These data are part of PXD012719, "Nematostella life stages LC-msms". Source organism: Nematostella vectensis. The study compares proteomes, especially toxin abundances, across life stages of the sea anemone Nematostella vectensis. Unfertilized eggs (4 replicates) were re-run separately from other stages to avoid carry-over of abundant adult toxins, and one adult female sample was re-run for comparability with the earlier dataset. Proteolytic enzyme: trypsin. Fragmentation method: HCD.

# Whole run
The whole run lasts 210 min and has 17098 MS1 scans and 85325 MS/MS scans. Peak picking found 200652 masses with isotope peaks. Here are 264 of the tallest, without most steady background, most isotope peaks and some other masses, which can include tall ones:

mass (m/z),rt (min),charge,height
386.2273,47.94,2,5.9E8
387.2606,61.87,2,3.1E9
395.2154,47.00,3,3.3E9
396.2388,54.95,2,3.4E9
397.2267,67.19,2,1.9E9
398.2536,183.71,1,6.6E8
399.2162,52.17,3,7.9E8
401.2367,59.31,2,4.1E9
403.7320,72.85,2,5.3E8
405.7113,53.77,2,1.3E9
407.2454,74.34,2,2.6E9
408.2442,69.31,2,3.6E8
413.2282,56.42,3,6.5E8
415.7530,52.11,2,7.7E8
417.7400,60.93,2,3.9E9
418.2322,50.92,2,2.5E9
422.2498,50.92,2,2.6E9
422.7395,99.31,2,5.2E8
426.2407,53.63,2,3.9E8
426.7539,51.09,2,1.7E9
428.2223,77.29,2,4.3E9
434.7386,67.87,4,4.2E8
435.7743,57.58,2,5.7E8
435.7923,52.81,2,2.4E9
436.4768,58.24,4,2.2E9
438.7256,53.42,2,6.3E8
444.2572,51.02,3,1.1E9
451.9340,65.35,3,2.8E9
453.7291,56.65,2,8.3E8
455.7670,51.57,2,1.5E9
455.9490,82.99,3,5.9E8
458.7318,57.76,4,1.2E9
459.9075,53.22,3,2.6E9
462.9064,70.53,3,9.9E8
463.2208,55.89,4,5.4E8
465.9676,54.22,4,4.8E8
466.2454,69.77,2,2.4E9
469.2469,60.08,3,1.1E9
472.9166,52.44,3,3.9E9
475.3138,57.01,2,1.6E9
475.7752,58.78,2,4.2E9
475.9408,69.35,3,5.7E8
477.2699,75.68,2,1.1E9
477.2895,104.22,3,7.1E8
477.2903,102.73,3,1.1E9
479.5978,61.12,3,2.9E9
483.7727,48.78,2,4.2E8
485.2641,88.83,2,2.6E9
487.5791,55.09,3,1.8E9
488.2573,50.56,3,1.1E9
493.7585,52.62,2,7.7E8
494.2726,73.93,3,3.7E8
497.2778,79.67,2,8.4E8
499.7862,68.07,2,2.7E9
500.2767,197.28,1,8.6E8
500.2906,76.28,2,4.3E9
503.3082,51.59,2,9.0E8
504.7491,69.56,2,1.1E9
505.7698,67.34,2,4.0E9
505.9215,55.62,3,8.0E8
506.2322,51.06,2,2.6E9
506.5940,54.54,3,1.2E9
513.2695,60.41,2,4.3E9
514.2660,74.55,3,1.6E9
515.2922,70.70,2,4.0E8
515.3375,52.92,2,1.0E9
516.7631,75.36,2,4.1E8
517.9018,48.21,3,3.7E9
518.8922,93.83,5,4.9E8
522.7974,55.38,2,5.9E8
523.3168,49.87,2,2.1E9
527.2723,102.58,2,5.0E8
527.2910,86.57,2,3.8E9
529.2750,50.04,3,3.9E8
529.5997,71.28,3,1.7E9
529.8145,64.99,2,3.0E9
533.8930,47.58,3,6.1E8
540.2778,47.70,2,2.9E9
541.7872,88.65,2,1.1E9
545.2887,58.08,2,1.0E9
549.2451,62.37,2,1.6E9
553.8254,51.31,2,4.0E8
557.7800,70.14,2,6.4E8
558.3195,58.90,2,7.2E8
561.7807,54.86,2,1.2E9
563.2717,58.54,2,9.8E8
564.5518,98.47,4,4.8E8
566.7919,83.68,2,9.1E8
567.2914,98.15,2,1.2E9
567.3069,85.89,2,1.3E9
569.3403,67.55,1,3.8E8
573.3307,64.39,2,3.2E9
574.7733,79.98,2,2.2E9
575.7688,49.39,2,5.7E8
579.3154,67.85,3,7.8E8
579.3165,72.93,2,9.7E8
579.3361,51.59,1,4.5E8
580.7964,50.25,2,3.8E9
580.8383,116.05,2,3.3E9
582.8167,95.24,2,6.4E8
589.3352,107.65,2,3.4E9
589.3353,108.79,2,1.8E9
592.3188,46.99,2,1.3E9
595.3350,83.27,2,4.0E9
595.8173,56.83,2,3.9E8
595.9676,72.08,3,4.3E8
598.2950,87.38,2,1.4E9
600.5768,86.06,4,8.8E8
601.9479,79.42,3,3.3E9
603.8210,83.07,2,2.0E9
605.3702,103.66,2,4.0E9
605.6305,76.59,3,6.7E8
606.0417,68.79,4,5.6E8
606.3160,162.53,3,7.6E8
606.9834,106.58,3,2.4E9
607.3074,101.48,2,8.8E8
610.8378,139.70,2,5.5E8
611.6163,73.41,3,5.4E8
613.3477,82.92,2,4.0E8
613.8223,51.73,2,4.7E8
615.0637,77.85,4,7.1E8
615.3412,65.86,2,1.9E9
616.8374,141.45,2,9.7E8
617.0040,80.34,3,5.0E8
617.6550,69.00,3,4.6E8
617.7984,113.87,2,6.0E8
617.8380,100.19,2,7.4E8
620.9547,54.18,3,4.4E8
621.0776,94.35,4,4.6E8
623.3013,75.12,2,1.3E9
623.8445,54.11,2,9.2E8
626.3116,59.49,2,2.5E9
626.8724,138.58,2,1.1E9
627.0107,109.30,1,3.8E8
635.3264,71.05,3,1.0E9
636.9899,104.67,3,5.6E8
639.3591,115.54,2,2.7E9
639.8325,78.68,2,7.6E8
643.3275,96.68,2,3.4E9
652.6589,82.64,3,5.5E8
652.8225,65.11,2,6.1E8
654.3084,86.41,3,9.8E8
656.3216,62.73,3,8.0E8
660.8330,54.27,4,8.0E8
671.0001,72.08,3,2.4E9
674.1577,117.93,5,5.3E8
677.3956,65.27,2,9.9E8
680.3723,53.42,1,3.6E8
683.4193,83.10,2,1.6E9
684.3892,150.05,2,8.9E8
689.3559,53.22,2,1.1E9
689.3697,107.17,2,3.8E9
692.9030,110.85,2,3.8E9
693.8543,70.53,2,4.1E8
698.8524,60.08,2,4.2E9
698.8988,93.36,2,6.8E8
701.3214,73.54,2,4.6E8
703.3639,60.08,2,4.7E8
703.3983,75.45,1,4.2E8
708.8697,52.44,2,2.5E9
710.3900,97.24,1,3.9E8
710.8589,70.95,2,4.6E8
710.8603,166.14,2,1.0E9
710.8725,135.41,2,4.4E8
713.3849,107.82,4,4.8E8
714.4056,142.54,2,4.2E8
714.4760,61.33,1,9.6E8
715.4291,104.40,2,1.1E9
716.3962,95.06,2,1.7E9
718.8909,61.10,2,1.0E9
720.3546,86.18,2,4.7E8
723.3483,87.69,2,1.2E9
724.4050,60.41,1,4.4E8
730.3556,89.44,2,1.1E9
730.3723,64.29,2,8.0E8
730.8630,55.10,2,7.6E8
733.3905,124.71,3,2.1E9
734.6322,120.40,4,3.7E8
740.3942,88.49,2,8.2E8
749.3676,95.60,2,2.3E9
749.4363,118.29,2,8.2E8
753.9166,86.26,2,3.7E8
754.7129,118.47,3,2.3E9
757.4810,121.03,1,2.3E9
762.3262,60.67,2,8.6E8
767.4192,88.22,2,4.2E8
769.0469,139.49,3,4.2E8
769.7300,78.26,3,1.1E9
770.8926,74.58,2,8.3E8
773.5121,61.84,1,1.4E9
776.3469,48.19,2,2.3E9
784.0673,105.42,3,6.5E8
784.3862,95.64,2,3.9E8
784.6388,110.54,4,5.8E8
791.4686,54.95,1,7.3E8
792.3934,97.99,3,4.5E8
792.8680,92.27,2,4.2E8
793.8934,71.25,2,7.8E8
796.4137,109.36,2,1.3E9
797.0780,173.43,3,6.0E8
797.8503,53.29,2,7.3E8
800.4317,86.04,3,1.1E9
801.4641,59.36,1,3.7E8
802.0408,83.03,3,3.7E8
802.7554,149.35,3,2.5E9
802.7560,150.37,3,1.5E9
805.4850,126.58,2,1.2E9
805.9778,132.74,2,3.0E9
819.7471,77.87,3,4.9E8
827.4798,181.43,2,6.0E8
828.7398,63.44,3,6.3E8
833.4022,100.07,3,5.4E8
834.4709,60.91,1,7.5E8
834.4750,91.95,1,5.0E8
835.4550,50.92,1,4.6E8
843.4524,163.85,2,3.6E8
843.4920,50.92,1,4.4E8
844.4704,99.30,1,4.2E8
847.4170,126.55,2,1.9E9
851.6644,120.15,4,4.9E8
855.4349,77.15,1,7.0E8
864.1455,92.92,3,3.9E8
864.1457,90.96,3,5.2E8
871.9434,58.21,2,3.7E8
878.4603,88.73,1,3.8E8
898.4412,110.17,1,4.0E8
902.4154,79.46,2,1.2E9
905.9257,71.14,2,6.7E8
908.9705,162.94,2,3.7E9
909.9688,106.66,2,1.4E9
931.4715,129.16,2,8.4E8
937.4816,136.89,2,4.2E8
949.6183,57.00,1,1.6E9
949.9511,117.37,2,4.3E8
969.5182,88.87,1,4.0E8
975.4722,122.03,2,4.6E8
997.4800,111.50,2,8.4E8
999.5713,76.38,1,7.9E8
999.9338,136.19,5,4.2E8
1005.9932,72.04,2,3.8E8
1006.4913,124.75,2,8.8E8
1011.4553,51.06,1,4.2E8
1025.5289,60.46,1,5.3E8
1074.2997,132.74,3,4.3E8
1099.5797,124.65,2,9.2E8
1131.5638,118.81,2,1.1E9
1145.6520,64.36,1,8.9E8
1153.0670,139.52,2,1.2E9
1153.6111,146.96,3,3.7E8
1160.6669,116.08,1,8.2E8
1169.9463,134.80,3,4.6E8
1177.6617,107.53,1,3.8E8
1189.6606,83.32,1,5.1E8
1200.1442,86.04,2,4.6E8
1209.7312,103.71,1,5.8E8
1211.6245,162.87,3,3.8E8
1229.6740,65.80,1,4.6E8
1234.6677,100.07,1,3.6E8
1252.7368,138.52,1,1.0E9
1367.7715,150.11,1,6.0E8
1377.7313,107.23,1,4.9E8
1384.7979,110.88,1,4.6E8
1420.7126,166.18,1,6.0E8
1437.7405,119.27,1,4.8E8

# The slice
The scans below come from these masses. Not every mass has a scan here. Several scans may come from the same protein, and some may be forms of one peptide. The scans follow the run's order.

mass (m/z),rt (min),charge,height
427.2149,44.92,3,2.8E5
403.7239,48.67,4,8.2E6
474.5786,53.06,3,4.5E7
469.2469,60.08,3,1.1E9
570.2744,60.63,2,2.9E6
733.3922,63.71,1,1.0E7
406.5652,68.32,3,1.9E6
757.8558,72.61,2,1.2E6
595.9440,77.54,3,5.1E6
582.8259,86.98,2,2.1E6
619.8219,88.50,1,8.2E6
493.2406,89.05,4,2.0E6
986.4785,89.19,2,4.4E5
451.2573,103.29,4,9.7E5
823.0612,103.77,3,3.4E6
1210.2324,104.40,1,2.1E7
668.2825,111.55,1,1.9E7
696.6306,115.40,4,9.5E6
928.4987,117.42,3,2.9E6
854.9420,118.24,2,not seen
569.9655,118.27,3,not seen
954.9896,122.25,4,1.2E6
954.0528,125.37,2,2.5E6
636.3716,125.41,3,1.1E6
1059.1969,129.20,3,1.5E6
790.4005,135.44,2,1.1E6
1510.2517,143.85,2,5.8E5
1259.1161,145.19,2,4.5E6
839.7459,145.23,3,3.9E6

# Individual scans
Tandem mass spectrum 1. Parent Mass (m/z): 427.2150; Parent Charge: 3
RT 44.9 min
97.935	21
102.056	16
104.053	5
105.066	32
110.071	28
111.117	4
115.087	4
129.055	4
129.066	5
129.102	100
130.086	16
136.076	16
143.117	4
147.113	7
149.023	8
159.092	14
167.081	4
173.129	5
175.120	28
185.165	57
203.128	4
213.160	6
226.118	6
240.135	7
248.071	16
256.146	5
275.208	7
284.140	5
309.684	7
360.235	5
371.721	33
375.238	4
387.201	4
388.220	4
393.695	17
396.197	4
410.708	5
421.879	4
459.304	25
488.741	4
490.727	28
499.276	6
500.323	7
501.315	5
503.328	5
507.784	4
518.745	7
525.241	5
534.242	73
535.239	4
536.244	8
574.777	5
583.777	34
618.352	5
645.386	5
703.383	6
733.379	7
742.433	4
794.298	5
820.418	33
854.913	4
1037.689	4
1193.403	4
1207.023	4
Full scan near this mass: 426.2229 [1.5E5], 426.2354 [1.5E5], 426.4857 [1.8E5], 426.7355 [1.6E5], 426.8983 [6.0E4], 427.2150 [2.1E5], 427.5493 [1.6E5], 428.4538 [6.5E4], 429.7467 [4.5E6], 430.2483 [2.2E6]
Annotated peaks: y1 175.120, y3 375.238, y4 503.328, y5 618.352, y5++ 309.684, y6 733.379, y7 820.418, y7++ 410.708, y8++ 490.727, y9++ 534.242, y10++ 583.777, b2 213.160, y9-H2O++ 525.241, y10-H2O++ 574.777, a2 185.165
Call: IVSC[Carbamidomethyl]SDDKTVR, 0.99
Protein: Probable cytosolic iron-sulfur protein assembly protein CIAO1 homolog (v1g226592, A7RWD2)

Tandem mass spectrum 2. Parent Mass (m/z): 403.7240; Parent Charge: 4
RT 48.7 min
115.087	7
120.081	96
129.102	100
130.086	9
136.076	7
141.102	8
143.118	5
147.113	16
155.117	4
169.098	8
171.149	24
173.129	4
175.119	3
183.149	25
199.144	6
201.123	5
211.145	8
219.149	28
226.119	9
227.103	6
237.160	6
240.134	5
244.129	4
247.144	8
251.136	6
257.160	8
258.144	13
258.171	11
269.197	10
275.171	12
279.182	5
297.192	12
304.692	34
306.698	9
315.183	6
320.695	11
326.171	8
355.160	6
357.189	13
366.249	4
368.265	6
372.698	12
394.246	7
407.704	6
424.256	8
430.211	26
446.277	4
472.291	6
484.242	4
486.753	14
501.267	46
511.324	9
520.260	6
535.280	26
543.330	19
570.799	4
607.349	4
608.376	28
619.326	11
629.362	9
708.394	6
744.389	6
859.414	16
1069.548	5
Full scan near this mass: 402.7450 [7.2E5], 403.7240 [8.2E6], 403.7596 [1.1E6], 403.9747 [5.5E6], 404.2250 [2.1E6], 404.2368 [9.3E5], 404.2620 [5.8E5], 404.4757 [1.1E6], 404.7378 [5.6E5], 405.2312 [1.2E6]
Annotated peaks: y1 147.113, y2 275.171, y4 501.267, y4++ 251.136, y5 629.362, y5++ 315.183, y6 744.389, y6++ 372.698, y7 859.414, y7++ 430.211, y8++ 486.753, y9 1069.548, y9++ 535.280, y9+++ 357.189, y10++ 570.799, y11++ 619.326, b2 247.144, b4 472.291, b5 543.330, b6++ 320.695, y1-H2O 129.102, y1-NH3 130.086, y2-H2O 257.160, y2-NH3 258.144, y4-NH3 484.242, a2 219.149, int. PA-CO 141.102, int. PA 169.098, int. PI-CO 183.149, int. PI 211.145, int. PE 227.103, int. DK 244.129, int. KPA 297.192, int. PID 326.171, int. PEQ 355.160, int. KPAP 394.246, Imm-F 120.081
Call: FVKPAPIDDKPEQK, 0.99
Protein: serine--tRNA ligase (NEMVEDRAFT_v1g239510, A7RN37)

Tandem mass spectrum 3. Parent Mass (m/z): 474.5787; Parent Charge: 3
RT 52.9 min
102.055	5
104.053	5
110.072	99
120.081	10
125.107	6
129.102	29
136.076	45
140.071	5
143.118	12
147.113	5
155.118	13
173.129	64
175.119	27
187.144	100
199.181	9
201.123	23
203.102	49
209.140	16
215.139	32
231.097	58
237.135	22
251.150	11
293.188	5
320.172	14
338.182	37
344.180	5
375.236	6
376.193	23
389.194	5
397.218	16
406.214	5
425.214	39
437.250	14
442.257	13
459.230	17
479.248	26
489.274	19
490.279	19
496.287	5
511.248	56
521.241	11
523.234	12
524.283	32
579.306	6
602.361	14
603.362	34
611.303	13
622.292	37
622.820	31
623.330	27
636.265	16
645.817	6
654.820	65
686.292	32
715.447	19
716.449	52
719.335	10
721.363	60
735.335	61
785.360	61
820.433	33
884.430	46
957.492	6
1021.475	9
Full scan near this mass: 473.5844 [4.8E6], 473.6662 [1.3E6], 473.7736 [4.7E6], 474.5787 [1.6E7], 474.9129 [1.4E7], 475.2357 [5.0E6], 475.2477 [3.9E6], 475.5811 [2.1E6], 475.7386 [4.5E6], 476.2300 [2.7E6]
Annotated peaks: y1 175.119, y3 376.193, y4 523.234, y5 686.292, y6 785.360, y7 884.430, y8 1021.475, y8++ 511.248, y10++ 611.303, y11++ 654.820, b2 201.123, y4-CH4SO 459.230, y5-CH4SO 622.292, y6-CH4SO 721.363, y7-CH4SO 820.433, y8-CH4SO 957.492, y8-CH4SO++ 479.248, y10-CH4SO++ 579.306, y11-CH4SO++ 622.820, y11-H2O++ 645.817, a2 173.129, int. SLH-H2O 320.172, int. SLH 338.182, int. SSLH 425.214, int. SLHV 437.250, Imm-M 104.053, Imm-H 110.072, Imm-Y 136.076
Call: LSSLHVVYM[Oxidation]SNR, 0.75

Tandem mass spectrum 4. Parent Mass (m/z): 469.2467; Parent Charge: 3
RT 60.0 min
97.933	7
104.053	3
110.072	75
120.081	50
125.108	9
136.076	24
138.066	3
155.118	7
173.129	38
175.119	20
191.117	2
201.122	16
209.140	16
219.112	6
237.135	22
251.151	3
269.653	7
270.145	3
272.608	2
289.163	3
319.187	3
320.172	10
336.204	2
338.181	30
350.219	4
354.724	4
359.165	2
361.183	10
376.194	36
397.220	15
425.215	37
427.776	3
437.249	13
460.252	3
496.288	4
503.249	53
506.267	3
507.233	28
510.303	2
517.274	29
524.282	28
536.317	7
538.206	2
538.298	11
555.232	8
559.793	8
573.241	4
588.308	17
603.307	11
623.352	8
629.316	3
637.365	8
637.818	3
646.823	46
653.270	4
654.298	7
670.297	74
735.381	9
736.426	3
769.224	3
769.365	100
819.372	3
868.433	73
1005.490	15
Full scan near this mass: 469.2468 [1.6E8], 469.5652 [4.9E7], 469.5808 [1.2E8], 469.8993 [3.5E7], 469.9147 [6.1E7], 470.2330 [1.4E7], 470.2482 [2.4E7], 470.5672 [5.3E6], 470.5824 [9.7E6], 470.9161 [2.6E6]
Annotated peaks: y1 175.119, y2 289.163, y3 376.194, y4 507.233, y5 670.297, y6 769.365, y7 868.433, y8 1005.490, y8++ 503.249, y9++ 559.793, y10++ 603.307, y11++ 646.823, b2 201.122, b5 538.298, b5++ 269.653, b6 637.365, b6++ 319.187, y3-NH3 359.165, y5-NH3 653.270, y11-H2O++ 637.818, b3-H2O 270.145, a2 173.129, a5 510.303, int. HV-CO 209.140, int. HV 237.135, int. LH 251.151, int. SLH-H2O 320.172, int. HVV 336.204, int. SLH 338.181, int. LHV 350.219, int. SSLH 425.215, int. SLHV 437.249, Imm-M 104.053, Imm-H 110.072, Imm-Y 136.076
Call: LSSLHVVYMSNR, 0.75

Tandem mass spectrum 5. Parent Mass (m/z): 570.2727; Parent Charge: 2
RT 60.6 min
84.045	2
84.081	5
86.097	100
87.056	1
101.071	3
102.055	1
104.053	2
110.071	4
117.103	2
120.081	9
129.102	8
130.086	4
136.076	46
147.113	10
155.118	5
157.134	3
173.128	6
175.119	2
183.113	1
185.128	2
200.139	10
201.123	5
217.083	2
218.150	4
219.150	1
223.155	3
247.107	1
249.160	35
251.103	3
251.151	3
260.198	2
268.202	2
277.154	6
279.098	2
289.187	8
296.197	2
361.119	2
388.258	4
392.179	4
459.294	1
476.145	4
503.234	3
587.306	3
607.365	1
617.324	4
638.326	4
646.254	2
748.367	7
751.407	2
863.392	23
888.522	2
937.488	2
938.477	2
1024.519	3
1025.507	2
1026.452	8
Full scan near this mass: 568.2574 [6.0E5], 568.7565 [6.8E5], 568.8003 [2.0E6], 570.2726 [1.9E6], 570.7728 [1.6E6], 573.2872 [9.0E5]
Annotated peaks: y1 147.113, y2 218.150, y3 289.187, y4 388.258, y6 617.324, y7 748.367, y8 863.392, y9 1026.452, b2 277.154, b3 392.179, y1-H2O 129.102, y1-NH3 130.086, y2-H2O 200.139, y2-NH3 201.123, a2 249.160, int. YD-CO 251.103, int. YD 279.098, int. DMN 361.119, int. DMND 476.145, Imm-K-NH3 84.081, Imm-L/I 86.097, Imm-N 87.056, Imm-M 104.053, Imm-Y 136.076
Call: IYDMNDVAAK, 0.99
Protein: DUF1907 domain-containing protein (NEMVEDRAFT_v1g110650, A7SA42)

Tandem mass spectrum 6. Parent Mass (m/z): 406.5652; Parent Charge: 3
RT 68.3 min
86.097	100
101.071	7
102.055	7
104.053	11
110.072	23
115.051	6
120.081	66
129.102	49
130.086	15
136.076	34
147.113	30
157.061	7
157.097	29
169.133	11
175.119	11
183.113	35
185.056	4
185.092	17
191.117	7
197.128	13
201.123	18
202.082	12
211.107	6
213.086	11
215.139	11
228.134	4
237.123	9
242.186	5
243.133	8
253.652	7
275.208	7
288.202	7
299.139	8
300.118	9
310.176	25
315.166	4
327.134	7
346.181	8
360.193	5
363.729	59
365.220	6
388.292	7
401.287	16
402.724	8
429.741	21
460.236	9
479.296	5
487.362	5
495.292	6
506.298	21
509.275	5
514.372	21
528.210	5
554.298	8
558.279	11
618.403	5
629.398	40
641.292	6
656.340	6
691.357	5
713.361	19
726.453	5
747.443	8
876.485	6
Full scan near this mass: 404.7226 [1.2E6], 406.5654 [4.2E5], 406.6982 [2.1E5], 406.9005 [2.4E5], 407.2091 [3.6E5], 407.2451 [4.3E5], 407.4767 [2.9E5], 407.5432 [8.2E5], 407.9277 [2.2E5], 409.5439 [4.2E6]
Annotated peaks: y1 147.113, y2 275.208, y3 388.292, y4 487.362, y5 618.403, y6 747.443, y7 876.485, y8++ 495.292, y1-H2O 129.102, y1-NH3 130.086, y6-H2O++ 365.220, y7-H2O++ 429.741, b2-H2O 211.107, a1 102.055, a2 201.123, Imm-L/I 86.097, Imm-M 104.053
Call: EVIEEMVLKK, 0.99
Protein: Serine/threonine kinase-like domain-containing protein STKLD1 (NEMVEDRAFT_v1g204287, A7RZ36)

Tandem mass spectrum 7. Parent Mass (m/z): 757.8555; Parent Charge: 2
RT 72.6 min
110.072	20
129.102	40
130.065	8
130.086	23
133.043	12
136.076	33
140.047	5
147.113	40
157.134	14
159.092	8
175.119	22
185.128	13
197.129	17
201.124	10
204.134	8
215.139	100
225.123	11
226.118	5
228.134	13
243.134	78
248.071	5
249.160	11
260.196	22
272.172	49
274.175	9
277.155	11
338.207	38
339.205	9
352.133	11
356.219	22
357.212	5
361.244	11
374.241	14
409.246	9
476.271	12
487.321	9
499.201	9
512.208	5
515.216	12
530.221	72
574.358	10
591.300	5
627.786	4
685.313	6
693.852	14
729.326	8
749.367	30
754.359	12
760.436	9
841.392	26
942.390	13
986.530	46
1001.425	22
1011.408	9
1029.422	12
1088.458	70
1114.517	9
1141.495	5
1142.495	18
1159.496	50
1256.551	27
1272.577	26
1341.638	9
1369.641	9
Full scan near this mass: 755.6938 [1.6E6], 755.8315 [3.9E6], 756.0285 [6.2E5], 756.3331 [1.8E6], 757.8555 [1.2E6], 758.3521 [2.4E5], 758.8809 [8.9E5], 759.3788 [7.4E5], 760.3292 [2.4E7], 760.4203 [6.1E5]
Annotated peaks: y1 147.113, y2 260.196, y3 361.244, y4 476.271, y5 591.300, y6 754.359, y7 841.392, y8 1001.425, y9 1088.458, y10 1159.496, y11 1272.577, b2 243.134, b3 356.219, y1-H2O 129.102, y1-NH3 130.086, y10-H2O 1141.495, y11-H2O++ 627.786, b2-H2O 225.123, b3-H2O 338.207, b4-H2O 409.246, a2 215.139, int. LA-CO 157.134, int. LA 185.128, int. SC[Carbamidomethyl] 248.071, Imm-C(cam) 133.043, Imm-Y 136.076
Call: EILASC[Carbamidomethyl]SYDDTIK, 0.99
Protein: Probable cytosolic iron-sulfur protein assembly protein CIAO1 homolog (v1g226592, A7RWD2)

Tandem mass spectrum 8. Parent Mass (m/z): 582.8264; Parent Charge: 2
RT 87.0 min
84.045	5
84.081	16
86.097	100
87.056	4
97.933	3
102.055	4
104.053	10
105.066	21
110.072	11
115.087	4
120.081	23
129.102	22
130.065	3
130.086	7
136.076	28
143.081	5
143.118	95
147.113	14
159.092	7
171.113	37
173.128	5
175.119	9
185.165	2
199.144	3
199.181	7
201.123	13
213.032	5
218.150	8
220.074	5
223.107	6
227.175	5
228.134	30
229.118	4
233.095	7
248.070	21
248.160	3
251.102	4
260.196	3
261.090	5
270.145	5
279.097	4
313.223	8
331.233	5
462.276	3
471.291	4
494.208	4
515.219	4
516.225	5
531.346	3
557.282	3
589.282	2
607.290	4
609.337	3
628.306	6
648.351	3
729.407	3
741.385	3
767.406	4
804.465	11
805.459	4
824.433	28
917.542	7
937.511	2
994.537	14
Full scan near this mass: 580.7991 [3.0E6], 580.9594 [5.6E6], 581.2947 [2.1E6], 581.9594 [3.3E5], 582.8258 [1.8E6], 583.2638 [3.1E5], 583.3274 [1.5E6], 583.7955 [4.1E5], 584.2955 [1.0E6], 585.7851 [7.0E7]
Annotated peaks: y1 147.113, y2 218.150, y3 331.233, y4 462.276, y5 609.337, y7 767.406, y8 824.433, y9 937.511, y10 994.537, b2 171.113, b3 228.134, y1-H2O 129.102, y1-NH3 130.086, y2-NH3 201.123, y3-H2O 313.223, a2 143.118, Imm-K-NH3 84.081, Imm-L/I 86.097, Imm-M 104.053, Imm-F 120.081
Call: AVGIGGTFMIAK, 0.99
Protein: DUF1907 domain-containing protein (NEMVEDRAFT_v1g110650, A7SA42)

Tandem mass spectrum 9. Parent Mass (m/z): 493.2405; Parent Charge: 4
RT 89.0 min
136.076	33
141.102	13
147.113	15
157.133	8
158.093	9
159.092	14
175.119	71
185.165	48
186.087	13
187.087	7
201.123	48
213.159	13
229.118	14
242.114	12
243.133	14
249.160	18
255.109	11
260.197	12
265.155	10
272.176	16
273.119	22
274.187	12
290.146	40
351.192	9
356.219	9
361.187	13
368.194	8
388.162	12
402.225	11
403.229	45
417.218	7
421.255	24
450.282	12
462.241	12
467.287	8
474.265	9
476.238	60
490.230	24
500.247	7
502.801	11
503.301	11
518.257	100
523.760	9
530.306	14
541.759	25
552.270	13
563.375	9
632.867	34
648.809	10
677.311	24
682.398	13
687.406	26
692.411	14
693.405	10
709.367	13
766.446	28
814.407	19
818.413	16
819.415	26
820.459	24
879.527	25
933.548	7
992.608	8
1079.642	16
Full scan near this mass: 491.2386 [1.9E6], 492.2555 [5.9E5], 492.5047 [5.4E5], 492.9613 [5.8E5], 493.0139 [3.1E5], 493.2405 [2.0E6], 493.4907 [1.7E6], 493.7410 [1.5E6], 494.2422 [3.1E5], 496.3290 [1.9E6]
Annotated peaks: y1 175.119, y2 290.146, y3 403.229, y4 518.257, b3 388.162, b7 814.407, b8++ 476.238, b9++ 541.759, b11++ 648.809, b12++ 677.311, y1-NH3 158.093, y2-NH3 273.119, y4-H2O 500.247, Imm-Y 136.076
Call: YSHVDLVHMVDGVDIDR, 0.99
Protein: serine--tRNA ligase (NEMVEDRAFT_v1g239510, A7RN37)

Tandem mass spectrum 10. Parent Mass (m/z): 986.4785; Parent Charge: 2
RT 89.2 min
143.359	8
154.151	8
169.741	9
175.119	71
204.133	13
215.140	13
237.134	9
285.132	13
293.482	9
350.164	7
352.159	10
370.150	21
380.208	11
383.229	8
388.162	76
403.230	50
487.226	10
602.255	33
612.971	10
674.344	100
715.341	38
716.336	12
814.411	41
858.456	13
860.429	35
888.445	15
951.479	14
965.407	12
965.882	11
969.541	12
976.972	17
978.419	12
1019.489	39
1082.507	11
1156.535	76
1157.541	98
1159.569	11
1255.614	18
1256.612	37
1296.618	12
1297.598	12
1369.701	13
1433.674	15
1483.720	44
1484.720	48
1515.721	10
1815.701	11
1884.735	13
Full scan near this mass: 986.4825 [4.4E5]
Annotated peaks: y1 175.119, y3 403.230, y6 674.344, y8 888.445, y9 1019.489, y10 1156.535, y11 1255.614, y13 1483.720, y15++ 860.429, b3 388.162, b4 487.226, b5 602.255, b6 715.341, b7 814.411, b8 951.479, b9 1082.507, b11 1296.618, b3-H2O 370.150, parent-NH3++ 976.972, int. HV 237.134, int. HVD 352.159, y10 M+1 1157.541, y11 M+1 1256.612, y13 M+1 1484.720
Call: YSHVDLVHMVDGVDIDR selected as M+2, 0.99
Protein: serine--tRNA ligase (NEMVEDRAFT_v1g239510, A7RN37)

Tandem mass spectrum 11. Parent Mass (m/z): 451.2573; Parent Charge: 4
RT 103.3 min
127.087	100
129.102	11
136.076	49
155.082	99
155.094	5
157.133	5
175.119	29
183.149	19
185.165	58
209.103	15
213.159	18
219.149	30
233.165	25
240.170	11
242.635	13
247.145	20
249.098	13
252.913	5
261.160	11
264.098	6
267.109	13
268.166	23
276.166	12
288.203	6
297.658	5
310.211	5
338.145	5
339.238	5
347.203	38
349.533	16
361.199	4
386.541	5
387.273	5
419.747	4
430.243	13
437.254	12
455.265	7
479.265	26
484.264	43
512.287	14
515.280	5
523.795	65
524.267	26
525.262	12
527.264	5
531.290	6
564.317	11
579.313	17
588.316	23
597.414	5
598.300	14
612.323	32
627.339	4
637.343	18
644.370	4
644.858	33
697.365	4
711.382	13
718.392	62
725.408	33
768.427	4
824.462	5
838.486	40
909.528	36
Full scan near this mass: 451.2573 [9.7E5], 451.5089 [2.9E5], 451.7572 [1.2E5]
Annotated peaks: y1 175.119, y2 276.166, y3 347.203, y4 484.264, y4++ 242.635, y5 612.323, y6 725.408, y7 838.486, y7++ 419.747, y8 909.528, y8++ 455.265, y9++ 523.795, y9+++ 349.533, y10++ 588.316, y11++ 644.858, y11+++ 430.243, y12++ 718.392, y12+++ 479.265, y13+++ 512.287, y14++ 824.462, b2 155.082, b3 268.166, y5-H2O++ 297.658, y9-NH3++ 515.280, y10-H2O++ 579.313, a2 127.087, a3 240.170, int. LV-CO 185.165, int. HA 209.103, int. LV 213.159, int. VF-CO 219.149, int. FL-CO 233.165, int. VF 247.145, int. EH-H2O 249.098, int. FL 261.160, int. EH 267.109, int. PLV 310.211, int. EHA 338.145, int. FLEH 527.264
Call: GPLVFLEHALIQHATR, 0.99
Protein: serine--tRNA ligase (NEMVEDRAFT_v1g239510, A7RN37)

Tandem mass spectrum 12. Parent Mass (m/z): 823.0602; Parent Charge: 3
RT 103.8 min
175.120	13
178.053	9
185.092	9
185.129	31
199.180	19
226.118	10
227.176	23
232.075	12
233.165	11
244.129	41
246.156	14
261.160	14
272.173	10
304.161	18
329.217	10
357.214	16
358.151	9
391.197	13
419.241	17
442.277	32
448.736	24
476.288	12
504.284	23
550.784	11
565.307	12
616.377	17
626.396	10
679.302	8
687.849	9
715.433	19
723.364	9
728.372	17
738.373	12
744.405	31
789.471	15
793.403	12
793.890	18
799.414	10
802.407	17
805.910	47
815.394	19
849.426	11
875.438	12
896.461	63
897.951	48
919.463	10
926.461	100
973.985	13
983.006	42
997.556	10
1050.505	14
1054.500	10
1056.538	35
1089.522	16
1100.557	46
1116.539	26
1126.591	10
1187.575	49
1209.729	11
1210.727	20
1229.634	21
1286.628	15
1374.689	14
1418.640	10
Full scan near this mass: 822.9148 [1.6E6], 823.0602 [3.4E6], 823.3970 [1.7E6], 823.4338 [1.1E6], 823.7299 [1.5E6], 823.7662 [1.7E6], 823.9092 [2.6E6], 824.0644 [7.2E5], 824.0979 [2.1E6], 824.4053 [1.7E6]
Annotated peaks: y1 175.120, y2 304.161, y5 679.302, y11 1374.689, y11++ 687.849, y12++ 723.364, b13 1418.640, b2-H2O 185.092
Call: TTVGTMNWMAPEVLEKPYDER, 0.90
Protein: Serine/threonine kinase-like domain-containing protein STKLD1 (NEMVEDRAFT_v1g204287, A7RZ36)

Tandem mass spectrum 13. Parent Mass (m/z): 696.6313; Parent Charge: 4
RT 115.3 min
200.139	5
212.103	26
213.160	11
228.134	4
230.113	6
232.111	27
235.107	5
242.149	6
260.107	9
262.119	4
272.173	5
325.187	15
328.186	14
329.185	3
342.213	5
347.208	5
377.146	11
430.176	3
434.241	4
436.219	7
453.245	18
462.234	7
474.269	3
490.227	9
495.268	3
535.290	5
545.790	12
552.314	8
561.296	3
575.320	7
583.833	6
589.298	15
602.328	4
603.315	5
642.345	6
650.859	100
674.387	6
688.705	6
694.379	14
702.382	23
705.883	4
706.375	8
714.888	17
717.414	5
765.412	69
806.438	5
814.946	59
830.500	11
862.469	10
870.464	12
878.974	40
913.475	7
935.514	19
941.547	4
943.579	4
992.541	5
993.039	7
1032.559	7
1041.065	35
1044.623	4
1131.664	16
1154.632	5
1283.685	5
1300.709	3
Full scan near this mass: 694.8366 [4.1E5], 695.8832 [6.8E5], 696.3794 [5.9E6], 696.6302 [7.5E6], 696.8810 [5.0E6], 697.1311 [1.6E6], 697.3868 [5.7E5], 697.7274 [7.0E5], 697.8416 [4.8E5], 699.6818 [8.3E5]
Annotated peaks: y2 272.173, y8++ 495.268, y9++ 545.790, y10++ 602.328, y11 1300.709, y11++ 650.859, y11+++ 434.241, y12++ 714.888, y13++ 765.412, y14++ 814.946, y15++ 878.974, y16++ 935.514, y17++ 992.541, y18++ 1041.065, y18+++ 694.379, b2 213.160, b3 328.186, b6 589.298, b7 702.382, b9 913.475, y11-NH3 1283.685, y11-NH3++ 642.345, y12-H2O++ 705.883, y12-NH3++ 706.375, y14-NH3++ 806.438, y15-NH3++ 870.464, y18-NH3++ 1032.559, a7 674.387, int. NL-CO 200.139, int. PN 212.103, int. NL 228.134, int. TQ 230.113, int. LQ 242.149, int. NF 262.119, int. IPN 325.187, int. DFGG 377.146, int. PNLQ 453.245, int. PNLQV 552.314, y17++ M+1 993.039
Call: VLDFGGIPNLQVTQPITATQNFRPR selected as M+1, 0.99
Protein: Small ribosomal subunit protein eS17 (NEMVEDRAFT_v1g192160, A7SPQ4)

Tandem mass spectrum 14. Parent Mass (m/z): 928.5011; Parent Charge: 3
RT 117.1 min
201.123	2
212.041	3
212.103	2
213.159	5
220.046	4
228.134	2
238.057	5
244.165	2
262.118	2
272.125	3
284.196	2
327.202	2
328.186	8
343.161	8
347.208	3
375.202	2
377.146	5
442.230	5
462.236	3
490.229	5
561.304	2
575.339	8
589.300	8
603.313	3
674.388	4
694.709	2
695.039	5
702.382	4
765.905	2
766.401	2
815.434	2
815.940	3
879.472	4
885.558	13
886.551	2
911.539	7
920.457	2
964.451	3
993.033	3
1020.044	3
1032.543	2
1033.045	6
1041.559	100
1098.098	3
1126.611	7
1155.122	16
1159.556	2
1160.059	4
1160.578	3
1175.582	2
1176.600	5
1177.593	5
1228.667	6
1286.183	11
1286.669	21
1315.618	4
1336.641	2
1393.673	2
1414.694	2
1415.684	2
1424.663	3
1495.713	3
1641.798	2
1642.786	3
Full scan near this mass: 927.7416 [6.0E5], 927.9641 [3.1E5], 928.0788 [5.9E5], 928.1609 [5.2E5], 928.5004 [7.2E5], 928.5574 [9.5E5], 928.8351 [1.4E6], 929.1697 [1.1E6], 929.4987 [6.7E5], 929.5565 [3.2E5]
Annotated peaks: y4 575.339, y13++ 765.905, y14++ 815.434, y15++ 879.472, y17++ 993.033, y18++ 1041.559, y19++ 1098.098, y20++ 1126.611, y21++ 1155.122, y22++ 1228.667, y23++ 1286.183, b2 213.159, b3 328.186, b6 589.300, b7 702.382, y18-H2O++ 1032.543, y18-NH3++ 1033.045, a6 561.304, a7 674.388, int. VT 201.123, int. PN 212.103, int. NL 228.134, int. FGG 262.118, int. FGGI 375.202, int. DFGG 377.146, y13++ M+1 766.401, y14++ M+1 815.940
Call: VLDFGGIPNLQVTQPITATQN[Deamidated]FRPR, 0.60; alternatively VLDFGGIPNLQVTQPITATQ[Deamidated]NFRPR, 0.15; alternatively VLDFGGIPNLQVTQ[Deamidated]PITATQNFRPR, 0.10
The site of the modification is ambiguous.
Protein: Small ribosomal subunit protein eS17 (NEMVEDRAFT_v1g192160, A7SPQ4)

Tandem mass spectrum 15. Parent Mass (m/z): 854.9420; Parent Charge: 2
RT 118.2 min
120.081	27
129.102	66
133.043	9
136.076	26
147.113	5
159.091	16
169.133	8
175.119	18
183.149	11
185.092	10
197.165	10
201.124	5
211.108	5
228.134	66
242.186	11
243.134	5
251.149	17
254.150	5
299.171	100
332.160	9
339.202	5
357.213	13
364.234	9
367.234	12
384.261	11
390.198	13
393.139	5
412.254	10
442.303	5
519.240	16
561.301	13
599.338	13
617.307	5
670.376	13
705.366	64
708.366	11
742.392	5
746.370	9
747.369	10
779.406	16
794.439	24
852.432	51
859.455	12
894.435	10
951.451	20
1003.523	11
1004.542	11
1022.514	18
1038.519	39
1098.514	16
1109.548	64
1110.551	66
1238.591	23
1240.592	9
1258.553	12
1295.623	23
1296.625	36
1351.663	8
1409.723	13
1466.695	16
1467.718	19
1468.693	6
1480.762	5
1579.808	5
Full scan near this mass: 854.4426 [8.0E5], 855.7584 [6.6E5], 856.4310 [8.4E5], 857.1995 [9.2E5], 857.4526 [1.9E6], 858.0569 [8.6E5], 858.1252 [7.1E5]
Annotated peaks: y1 175.119, y7 705.366, y8 852.432, y9 1038.519, y10 1109.548, y11 1238.591, y12 1351.663, y13 1466.695, b2 242.186, b3 357.213, b5 599.338, b6 670.376, b8 1003.523, b3-H2O 339.202, Imm-F 120.081, Imm-W 159.091, y10 M+1 1110.551
Call: KLDLEAWFPASGAFR selected as M+1, 0.90
Protein: serine--tRNA ligase (NEMVEDRAFT_v1g239510, A7RN37)

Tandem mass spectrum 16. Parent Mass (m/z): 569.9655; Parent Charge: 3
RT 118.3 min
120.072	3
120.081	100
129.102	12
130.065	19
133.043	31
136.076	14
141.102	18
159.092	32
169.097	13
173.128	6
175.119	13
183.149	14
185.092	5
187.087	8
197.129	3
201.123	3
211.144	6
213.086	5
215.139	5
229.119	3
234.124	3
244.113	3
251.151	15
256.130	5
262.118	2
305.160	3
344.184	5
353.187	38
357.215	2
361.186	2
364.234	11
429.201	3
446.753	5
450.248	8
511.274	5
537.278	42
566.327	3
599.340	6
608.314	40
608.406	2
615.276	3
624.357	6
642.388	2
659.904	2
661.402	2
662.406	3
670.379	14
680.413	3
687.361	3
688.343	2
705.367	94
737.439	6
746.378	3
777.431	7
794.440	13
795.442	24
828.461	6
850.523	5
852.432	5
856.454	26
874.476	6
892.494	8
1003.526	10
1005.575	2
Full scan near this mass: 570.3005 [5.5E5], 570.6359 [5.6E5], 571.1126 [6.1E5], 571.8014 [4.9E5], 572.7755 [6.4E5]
Annotated peaks: y1 175.119, y4 450.248, y5 537.278, y6 608.314, y7 705.367, y7++ 353.187, y8 852.432, b3 357.215, b5 599.340, b6 670.379, b7 856.454, b8 1003.526, y2-NH3 305.160, y7-H2O 687.361, y7-NH3 688.343, y7-H2O++ 344.184, a7 828.461, int. PA-CO 141.102, int. PA 169.097, int. LD-CO 201.123, int. LD 229.119, int. PAS 256.130, int. DLEA 429.201, Imm-F 120.081, Imm-W 159.092
Call: KLDLEAWFPASGAFR, 0.99
Protein: serine--tRNA ligase (NEMVEDRAFT_v1g239510, A7RN37)

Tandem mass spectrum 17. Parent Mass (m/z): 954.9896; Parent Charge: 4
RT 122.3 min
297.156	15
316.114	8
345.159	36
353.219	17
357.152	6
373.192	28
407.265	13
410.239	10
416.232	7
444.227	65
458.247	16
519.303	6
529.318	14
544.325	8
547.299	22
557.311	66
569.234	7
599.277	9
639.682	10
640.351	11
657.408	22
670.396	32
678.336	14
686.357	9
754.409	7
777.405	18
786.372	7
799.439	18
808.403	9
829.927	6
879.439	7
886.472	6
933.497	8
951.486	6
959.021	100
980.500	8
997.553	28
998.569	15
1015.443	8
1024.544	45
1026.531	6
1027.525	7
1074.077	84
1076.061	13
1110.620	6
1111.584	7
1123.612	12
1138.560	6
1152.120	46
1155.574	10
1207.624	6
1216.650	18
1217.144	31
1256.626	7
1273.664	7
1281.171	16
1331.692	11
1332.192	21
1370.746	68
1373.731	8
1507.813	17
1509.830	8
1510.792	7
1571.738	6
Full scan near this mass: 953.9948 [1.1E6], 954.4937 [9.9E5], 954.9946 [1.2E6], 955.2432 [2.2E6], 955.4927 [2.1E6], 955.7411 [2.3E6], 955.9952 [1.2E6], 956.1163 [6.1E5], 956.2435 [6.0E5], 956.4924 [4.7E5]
Annotated peaks: y3 407.265, y4 544.325, y5 657.408, y8 997.553, y9 1110.620, y11 1370.746, y12 1507.813, y12++ 754.409, y16++ 959.021, y16+++ 639.682, y17++ 1024.544, y18++ 1074.077, y19++ 1123.612, y20++ 1152.120, y21++ 1216.650, y22++ 1281.171, y23++ 1331.692, b3 373.192, b4 444.227, b5 557.311, b6 670.396, b7 799.439, b9 1027.525, b10 1155.574, b11 1256.626, b14 1571.738, y9-NH3++ 547.299, y21-H2O++ 1207.624, b10-NH3 1138.560, a4 416.232, a5 529.318, int. PQA 297.156, int. EEG 316.114, int. IC[Carbamidomethyl]A 345.159, int. NNQ 357.152, int. PQAL 410.239, y21++ M+1 1217.144, y23++ M+1 1332.192
Call: VIC[Carbamidomethyl]AILENNQTEEGVVMPQALHPYLPQDLHFLK, 0.99
Protein: serine--tRNA ligase (NEMVEDRAFT_v1g239510, A7RN37)

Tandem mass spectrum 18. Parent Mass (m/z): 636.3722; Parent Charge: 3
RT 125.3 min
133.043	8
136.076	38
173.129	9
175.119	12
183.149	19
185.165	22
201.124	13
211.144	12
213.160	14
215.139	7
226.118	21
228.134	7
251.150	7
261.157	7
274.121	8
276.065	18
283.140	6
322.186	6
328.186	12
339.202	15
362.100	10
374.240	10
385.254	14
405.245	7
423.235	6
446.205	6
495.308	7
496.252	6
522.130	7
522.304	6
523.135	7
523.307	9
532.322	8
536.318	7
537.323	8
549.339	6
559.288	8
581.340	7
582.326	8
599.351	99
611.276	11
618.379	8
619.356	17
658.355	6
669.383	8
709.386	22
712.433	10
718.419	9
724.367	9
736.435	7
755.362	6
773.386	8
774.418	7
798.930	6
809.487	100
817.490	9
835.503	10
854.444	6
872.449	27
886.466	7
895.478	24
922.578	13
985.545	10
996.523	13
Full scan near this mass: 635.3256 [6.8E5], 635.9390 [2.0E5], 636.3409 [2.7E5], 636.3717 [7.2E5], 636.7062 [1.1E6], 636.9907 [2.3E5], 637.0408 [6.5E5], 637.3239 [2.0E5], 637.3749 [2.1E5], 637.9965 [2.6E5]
Annotated peaks: y2 261.157, y3 374.240, y5 599.351, y6 712.433, y7 809.487, y7++ 405.245, y8 922.578, b2 213.160, b3 328.186, b8 709.386, b9 872.449, b10 985.545, y5-NH3 582.326, b9-H2O 854.444, a2 185.165, int. LP-CO 183.149, int. LP 211.144, int. PQ 226.118, int. LN 228.134, int. GGPA 283.140, int. LPQ 339.202, int. PLPQL 549.339, Imm-Y 136.076
Call: IVDVGGPAYLLPLPQLNK, 0.99
Protein: DUF1907 domain-containing protein (NEMVEDRAFT_v1g110650, A7SA42)

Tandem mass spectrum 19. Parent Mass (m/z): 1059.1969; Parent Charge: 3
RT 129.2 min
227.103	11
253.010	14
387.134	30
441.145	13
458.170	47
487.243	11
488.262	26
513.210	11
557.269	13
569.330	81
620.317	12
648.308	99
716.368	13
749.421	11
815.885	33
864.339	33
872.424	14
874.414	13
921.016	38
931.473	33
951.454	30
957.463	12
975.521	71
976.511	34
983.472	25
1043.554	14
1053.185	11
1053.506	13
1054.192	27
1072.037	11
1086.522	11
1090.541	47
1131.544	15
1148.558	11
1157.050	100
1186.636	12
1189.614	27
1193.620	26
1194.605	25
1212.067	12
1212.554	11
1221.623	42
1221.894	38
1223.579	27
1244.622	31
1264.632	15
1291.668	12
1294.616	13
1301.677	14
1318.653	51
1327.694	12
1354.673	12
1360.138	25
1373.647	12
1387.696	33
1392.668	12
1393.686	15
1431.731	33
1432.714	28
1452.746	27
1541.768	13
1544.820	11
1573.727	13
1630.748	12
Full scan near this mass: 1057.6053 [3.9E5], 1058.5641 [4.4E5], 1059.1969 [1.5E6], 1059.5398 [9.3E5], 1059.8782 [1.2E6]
Annotated peaks: y6 749.421, y8 975.521, y8++ 488.262, y9 1090.541, y10 1189.614, y11 1318.653, y12 1431.731, y12++ 716.368, y13 1544.820, b5 648.308, b7 874.414, b8++ 487.243, b10 1131.544, b11 1244.622, b12 1373.647, b14 1630.748, b14++ 815.885, b15++ 872.424, b24++ 1392.668, y16-NH3++ 957.463, b10-H2O++ 557.269, a5 620.317, parent-NH3+++ 1053.185
Call: RDNYVPEVSALEQELIEVDPETKEMLK selected as M+1, 0.98
Protein: Small ribosomal subunit protein eS17 (NEMVEDRAFT_v1g192160, A7SPQ4)

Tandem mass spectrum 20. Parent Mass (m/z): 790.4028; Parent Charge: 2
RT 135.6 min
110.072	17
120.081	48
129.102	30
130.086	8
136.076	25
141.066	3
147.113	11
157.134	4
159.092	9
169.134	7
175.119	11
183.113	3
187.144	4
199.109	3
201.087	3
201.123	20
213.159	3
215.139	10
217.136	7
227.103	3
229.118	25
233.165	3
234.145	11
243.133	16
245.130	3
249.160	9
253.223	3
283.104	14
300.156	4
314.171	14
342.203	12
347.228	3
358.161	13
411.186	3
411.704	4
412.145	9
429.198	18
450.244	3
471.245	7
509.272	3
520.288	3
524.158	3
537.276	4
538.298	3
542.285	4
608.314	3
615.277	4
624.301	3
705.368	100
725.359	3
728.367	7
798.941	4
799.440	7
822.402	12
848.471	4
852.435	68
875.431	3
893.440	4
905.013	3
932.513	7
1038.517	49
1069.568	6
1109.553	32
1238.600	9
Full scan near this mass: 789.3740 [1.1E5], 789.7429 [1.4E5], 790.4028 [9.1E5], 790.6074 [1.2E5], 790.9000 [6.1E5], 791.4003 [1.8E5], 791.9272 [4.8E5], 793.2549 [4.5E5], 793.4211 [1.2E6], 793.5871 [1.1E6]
Against scan 16, the neutral mass is about 128.08 Da lighter. Shared peaks include scan 16's y1, y4, y5, y6, y7 and y8. Moved by the same mass: that scan's b5 to 471.245 (b4 here), b6 to 542.285 (b5 here), b7 to 728.367 (b6 here), b8 to 875.431 (b7 here).
Annotated peaks: y1 175.119, y4 450.244, y5 537.276, y6 608.314, y7 705.368, y8 852.435, y9 1038.517, y10 1109.553, y11 1238.600, b2 229.118, b3 342.203, b4 471.245, b5 542.285, b6 728.367, b7 875.431, a2 201.123, int. EA 201.087, int. LE-CO 215.139, int. FP-CO 217.136, int. LE 243.133, int. FP 245.130, int. LEA 314.171, int. DLE 358.161, int. DLEA 429.198, Imm-F 120.081, Imm-W 159.092
Call: LDLEAWFPASGAFR, 0.99
Protein: serine--tRNA ligase (NEMVEDRAFT_v1g239510, A7RN37)

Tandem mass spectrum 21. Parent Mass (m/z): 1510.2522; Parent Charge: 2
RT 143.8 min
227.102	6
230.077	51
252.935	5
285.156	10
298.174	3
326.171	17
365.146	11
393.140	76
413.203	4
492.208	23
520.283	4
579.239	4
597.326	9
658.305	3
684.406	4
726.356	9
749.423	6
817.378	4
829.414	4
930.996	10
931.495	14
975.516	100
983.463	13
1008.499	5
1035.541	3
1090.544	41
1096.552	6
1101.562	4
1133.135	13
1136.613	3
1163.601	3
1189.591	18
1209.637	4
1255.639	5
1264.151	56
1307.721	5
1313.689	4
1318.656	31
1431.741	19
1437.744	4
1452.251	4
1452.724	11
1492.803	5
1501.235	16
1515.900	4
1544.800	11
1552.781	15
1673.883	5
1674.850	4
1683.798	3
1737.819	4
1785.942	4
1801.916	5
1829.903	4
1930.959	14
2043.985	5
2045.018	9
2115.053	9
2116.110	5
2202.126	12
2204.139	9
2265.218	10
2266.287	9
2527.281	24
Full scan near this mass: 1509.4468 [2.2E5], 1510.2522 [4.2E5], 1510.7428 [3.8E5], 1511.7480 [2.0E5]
Annotated peaks: y4 520.283, y6 749.423, y8 975.516, y9 1090.544, y10 1189.591, y11 1318.656, y12 1431.741, y13 1544.800, y14 1673.883, y15 1801.916, y16 1930.959, y18 2115.053, y19 2202.126, y19++ 1101.562, y22 2527.281, y22++ 1264.151, y23++ 1313.689, y25++ 1452.251, b2 230.077, b3 393.140, b4 492.208, b7 817.378, b16 1829.903, b18 2043.985, y22-NH3++ 1255.639, b15-NH3 1683.798, a3 365.146, parent-NH3++ 1501.235, int. PE 227.102, int. VPE 326.171, int. PEVS 413.203, int. PEVSAL 597.326
Call: DNYVPEVSALEQELIEVDPETKEMLK selected as M+1, 0.99
Protein: Small ribosomal subunit protein eS17 (NEMVEDRAFT_v1g192160, A7SPQ4)

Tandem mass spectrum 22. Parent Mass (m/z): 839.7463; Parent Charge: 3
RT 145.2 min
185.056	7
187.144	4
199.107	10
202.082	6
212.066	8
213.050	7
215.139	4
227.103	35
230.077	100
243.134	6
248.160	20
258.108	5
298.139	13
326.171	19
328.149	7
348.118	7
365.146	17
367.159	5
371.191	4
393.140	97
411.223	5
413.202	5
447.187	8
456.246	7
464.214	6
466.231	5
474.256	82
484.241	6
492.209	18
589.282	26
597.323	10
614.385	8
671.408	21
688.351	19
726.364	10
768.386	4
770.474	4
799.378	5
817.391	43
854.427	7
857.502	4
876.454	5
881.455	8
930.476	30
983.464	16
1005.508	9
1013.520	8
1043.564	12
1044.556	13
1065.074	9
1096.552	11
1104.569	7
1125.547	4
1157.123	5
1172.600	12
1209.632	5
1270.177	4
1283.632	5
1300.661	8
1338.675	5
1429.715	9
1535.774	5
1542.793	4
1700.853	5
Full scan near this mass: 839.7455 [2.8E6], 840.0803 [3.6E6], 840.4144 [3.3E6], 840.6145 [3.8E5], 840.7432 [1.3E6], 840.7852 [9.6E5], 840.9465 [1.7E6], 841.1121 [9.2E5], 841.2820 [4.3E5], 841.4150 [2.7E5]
Annotated peaks: y2 248.160, y4 474.256, y5 589.282, y6 688.351, y7 817.391, y8 930.476, y9 1043.564, y10 1172.600, y11 1300.661, y12 1429.715, y13 1542.793, y18++ 1013.520, b2 230.077, b3 393.140, b4 492.209, b15 1700.853, y4-H2O 456.246, y11-NH3 1283.632, b2-H2O 212.066, b2-NH3 213.050, a2 202.082, a3 365.146, a4 464.214, int. PE-CO 199.107, int. LE-CO 215.139, int. PE 227.103, int. LE 243.134, int. EQ 258.108, int. VPE 326.171, int. PET 328.149, int. LEQ 371.191, int. PEVS 413.202, int. PEVSA 484.241, int. PEVSAL 597.323
Call: DNYVPEVSALEQELIEVDPETK, 0.99
Protein: Small ribosomal subunit protein eS17 (NEMVEDRAFT_v1g192160, A7SPQ4)

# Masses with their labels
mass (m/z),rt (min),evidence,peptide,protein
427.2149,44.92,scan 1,IVSC[Carbamidomethyl]SDDKTVR,v1g226592
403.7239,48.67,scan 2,FVKPAPIDDKPEQK,serine--tRNA ligase (A7RN37)
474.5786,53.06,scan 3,LSSLHVVYM[Oxidation]SNR (uncertain),-
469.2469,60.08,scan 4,LSSLHVVYMSNR (uncertain),-
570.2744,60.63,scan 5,IYDMNDVAAK,DUF1907 domain-containing protein (A7SA42)
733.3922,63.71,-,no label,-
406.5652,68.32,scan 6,EVIEEMVLKK,Serine/threonine kinase-like domain-containing protein STKLD1 (A7RZ36)
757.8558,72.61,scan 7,EILASC[Carbamidomethyl]SYDDTIK,v1g226592
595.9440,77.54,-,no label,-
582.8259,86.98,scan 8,AVGIGGTFMIAK,DUF1907 domain-containing protein (A7SA42)
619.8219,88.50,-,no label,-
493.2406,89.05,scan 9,YSHVDLVHMVDGVDIDR,serine--tRNA ligase (A7RN37)
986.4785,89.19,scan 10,YSHVDLVHMVDGVDIDR selected as M+2,serine--tRNA ligase (A7RN37)
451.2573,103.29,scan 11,GPLVFLEHALIQHATR,serine--tRNA ligase (A7RN37)
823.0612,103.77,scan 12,TTVGTMNWMAPEVLEKPYDER,Serine/threonine kinase-like domain-containing protein STKLD1 (A7RZ36)
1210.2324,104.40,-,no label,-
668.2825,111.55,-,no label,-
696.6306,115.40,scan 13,VLDFGGIPNLQVTQPITATQNFRPR selected as M+1,Small ribosomal subunit protein eS17 (A7SPQ4)
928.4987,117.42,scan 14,VLDFGGIPNLQVTQPITATQN[Deamidated]FRPR (site uncertain),Small ribosomal subunit protein eS17 (A7SPQ4)
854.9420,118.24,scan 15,KLDLEAWFPASGAFR selected as M+1,serine--tRNA ligase (A7RN37)
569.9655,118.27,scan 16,KLDLEAWFPASGAFR,serine--tRNA ligase (A7RN37)
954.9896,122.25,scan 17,VIC[Carbamidomethyl]AILENNQTEEGVVMPQALHPYLPQDLHFLK,serine--tRNA ligase (A7RN37)
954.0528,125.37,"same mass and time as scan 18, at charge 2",IVDVGGPAYLLPLPQLNK,DUF1907 domain-containing protein (A7SA42)
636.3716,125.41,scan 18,IVDVGGPAYLLPLPQLNK,DUF1907 domain-containing protein (A7SA42)
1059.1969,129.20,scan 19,RDNYVPEVSALEQELIEVDPETKEMLK selected as M+1,Small ribosomal subunit protein eS17 (A7SPQ4)
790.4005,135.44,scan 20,LDLEAWFPASGAFR,serine--tRNA ligase (A7RN37)
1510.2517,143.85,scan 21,DNYVPEVSALEQELIEVDPETKEMLK selected as M+1,Small ribosomal subunit protein eS17 (A7SPQ4)
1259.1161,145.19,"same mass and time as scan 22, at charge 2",DNYVPEVSALEQELIEVDPETK,Small ribosomal subunit protein eS17 (A7SPQ4)
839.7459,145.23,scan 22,DNYVPEVSALEQELIEVDPETK,Small ribosomal subunit protein eS17 (A7SPQ4)

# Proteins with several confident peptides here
- Scans 1 and 7: 2 peptides of Probable cytosolic iron-sulfur protein assembly protein CIAO1 homolog (v1g226592, A7RWD2). These scans cover residues 152-164 and 198-208 of its 327 residues.
- Scans 2, 9, 10, 11, 15, 16, 17 and 20: 6 peptides of serine--tRNA ligase (NEMVEDRAFT_v1g239510, A7RN37). These scans cover residues 168-184, 198-213, 373-387 and 433-479 of its 507 residues.
- Scans 5, 8 and 18: 3 peptides of DUF1907 domain-containing protein (NEMVEDRAFT_v1g110650, A7SA42). These scans cover residues 40-67 and 177-188 of its 285 residues.
- Scans 6 and 12: 2 peptides of Serine/threonine kinase-like domain-containing protein STKLD1 (NEMVEDRAFT_v1g204287, A7RZ36). These scans cover residues 104-113 and 168-188 of its 592 residues.
- Scans 13, 14, 19, 21 and 22: 4 peptides of Small ribosomal subunit protein eS17 (NEMVEDRAFT_v1g192160, A7SPQ4). These scans cover residues 81-132 of its 133 residues.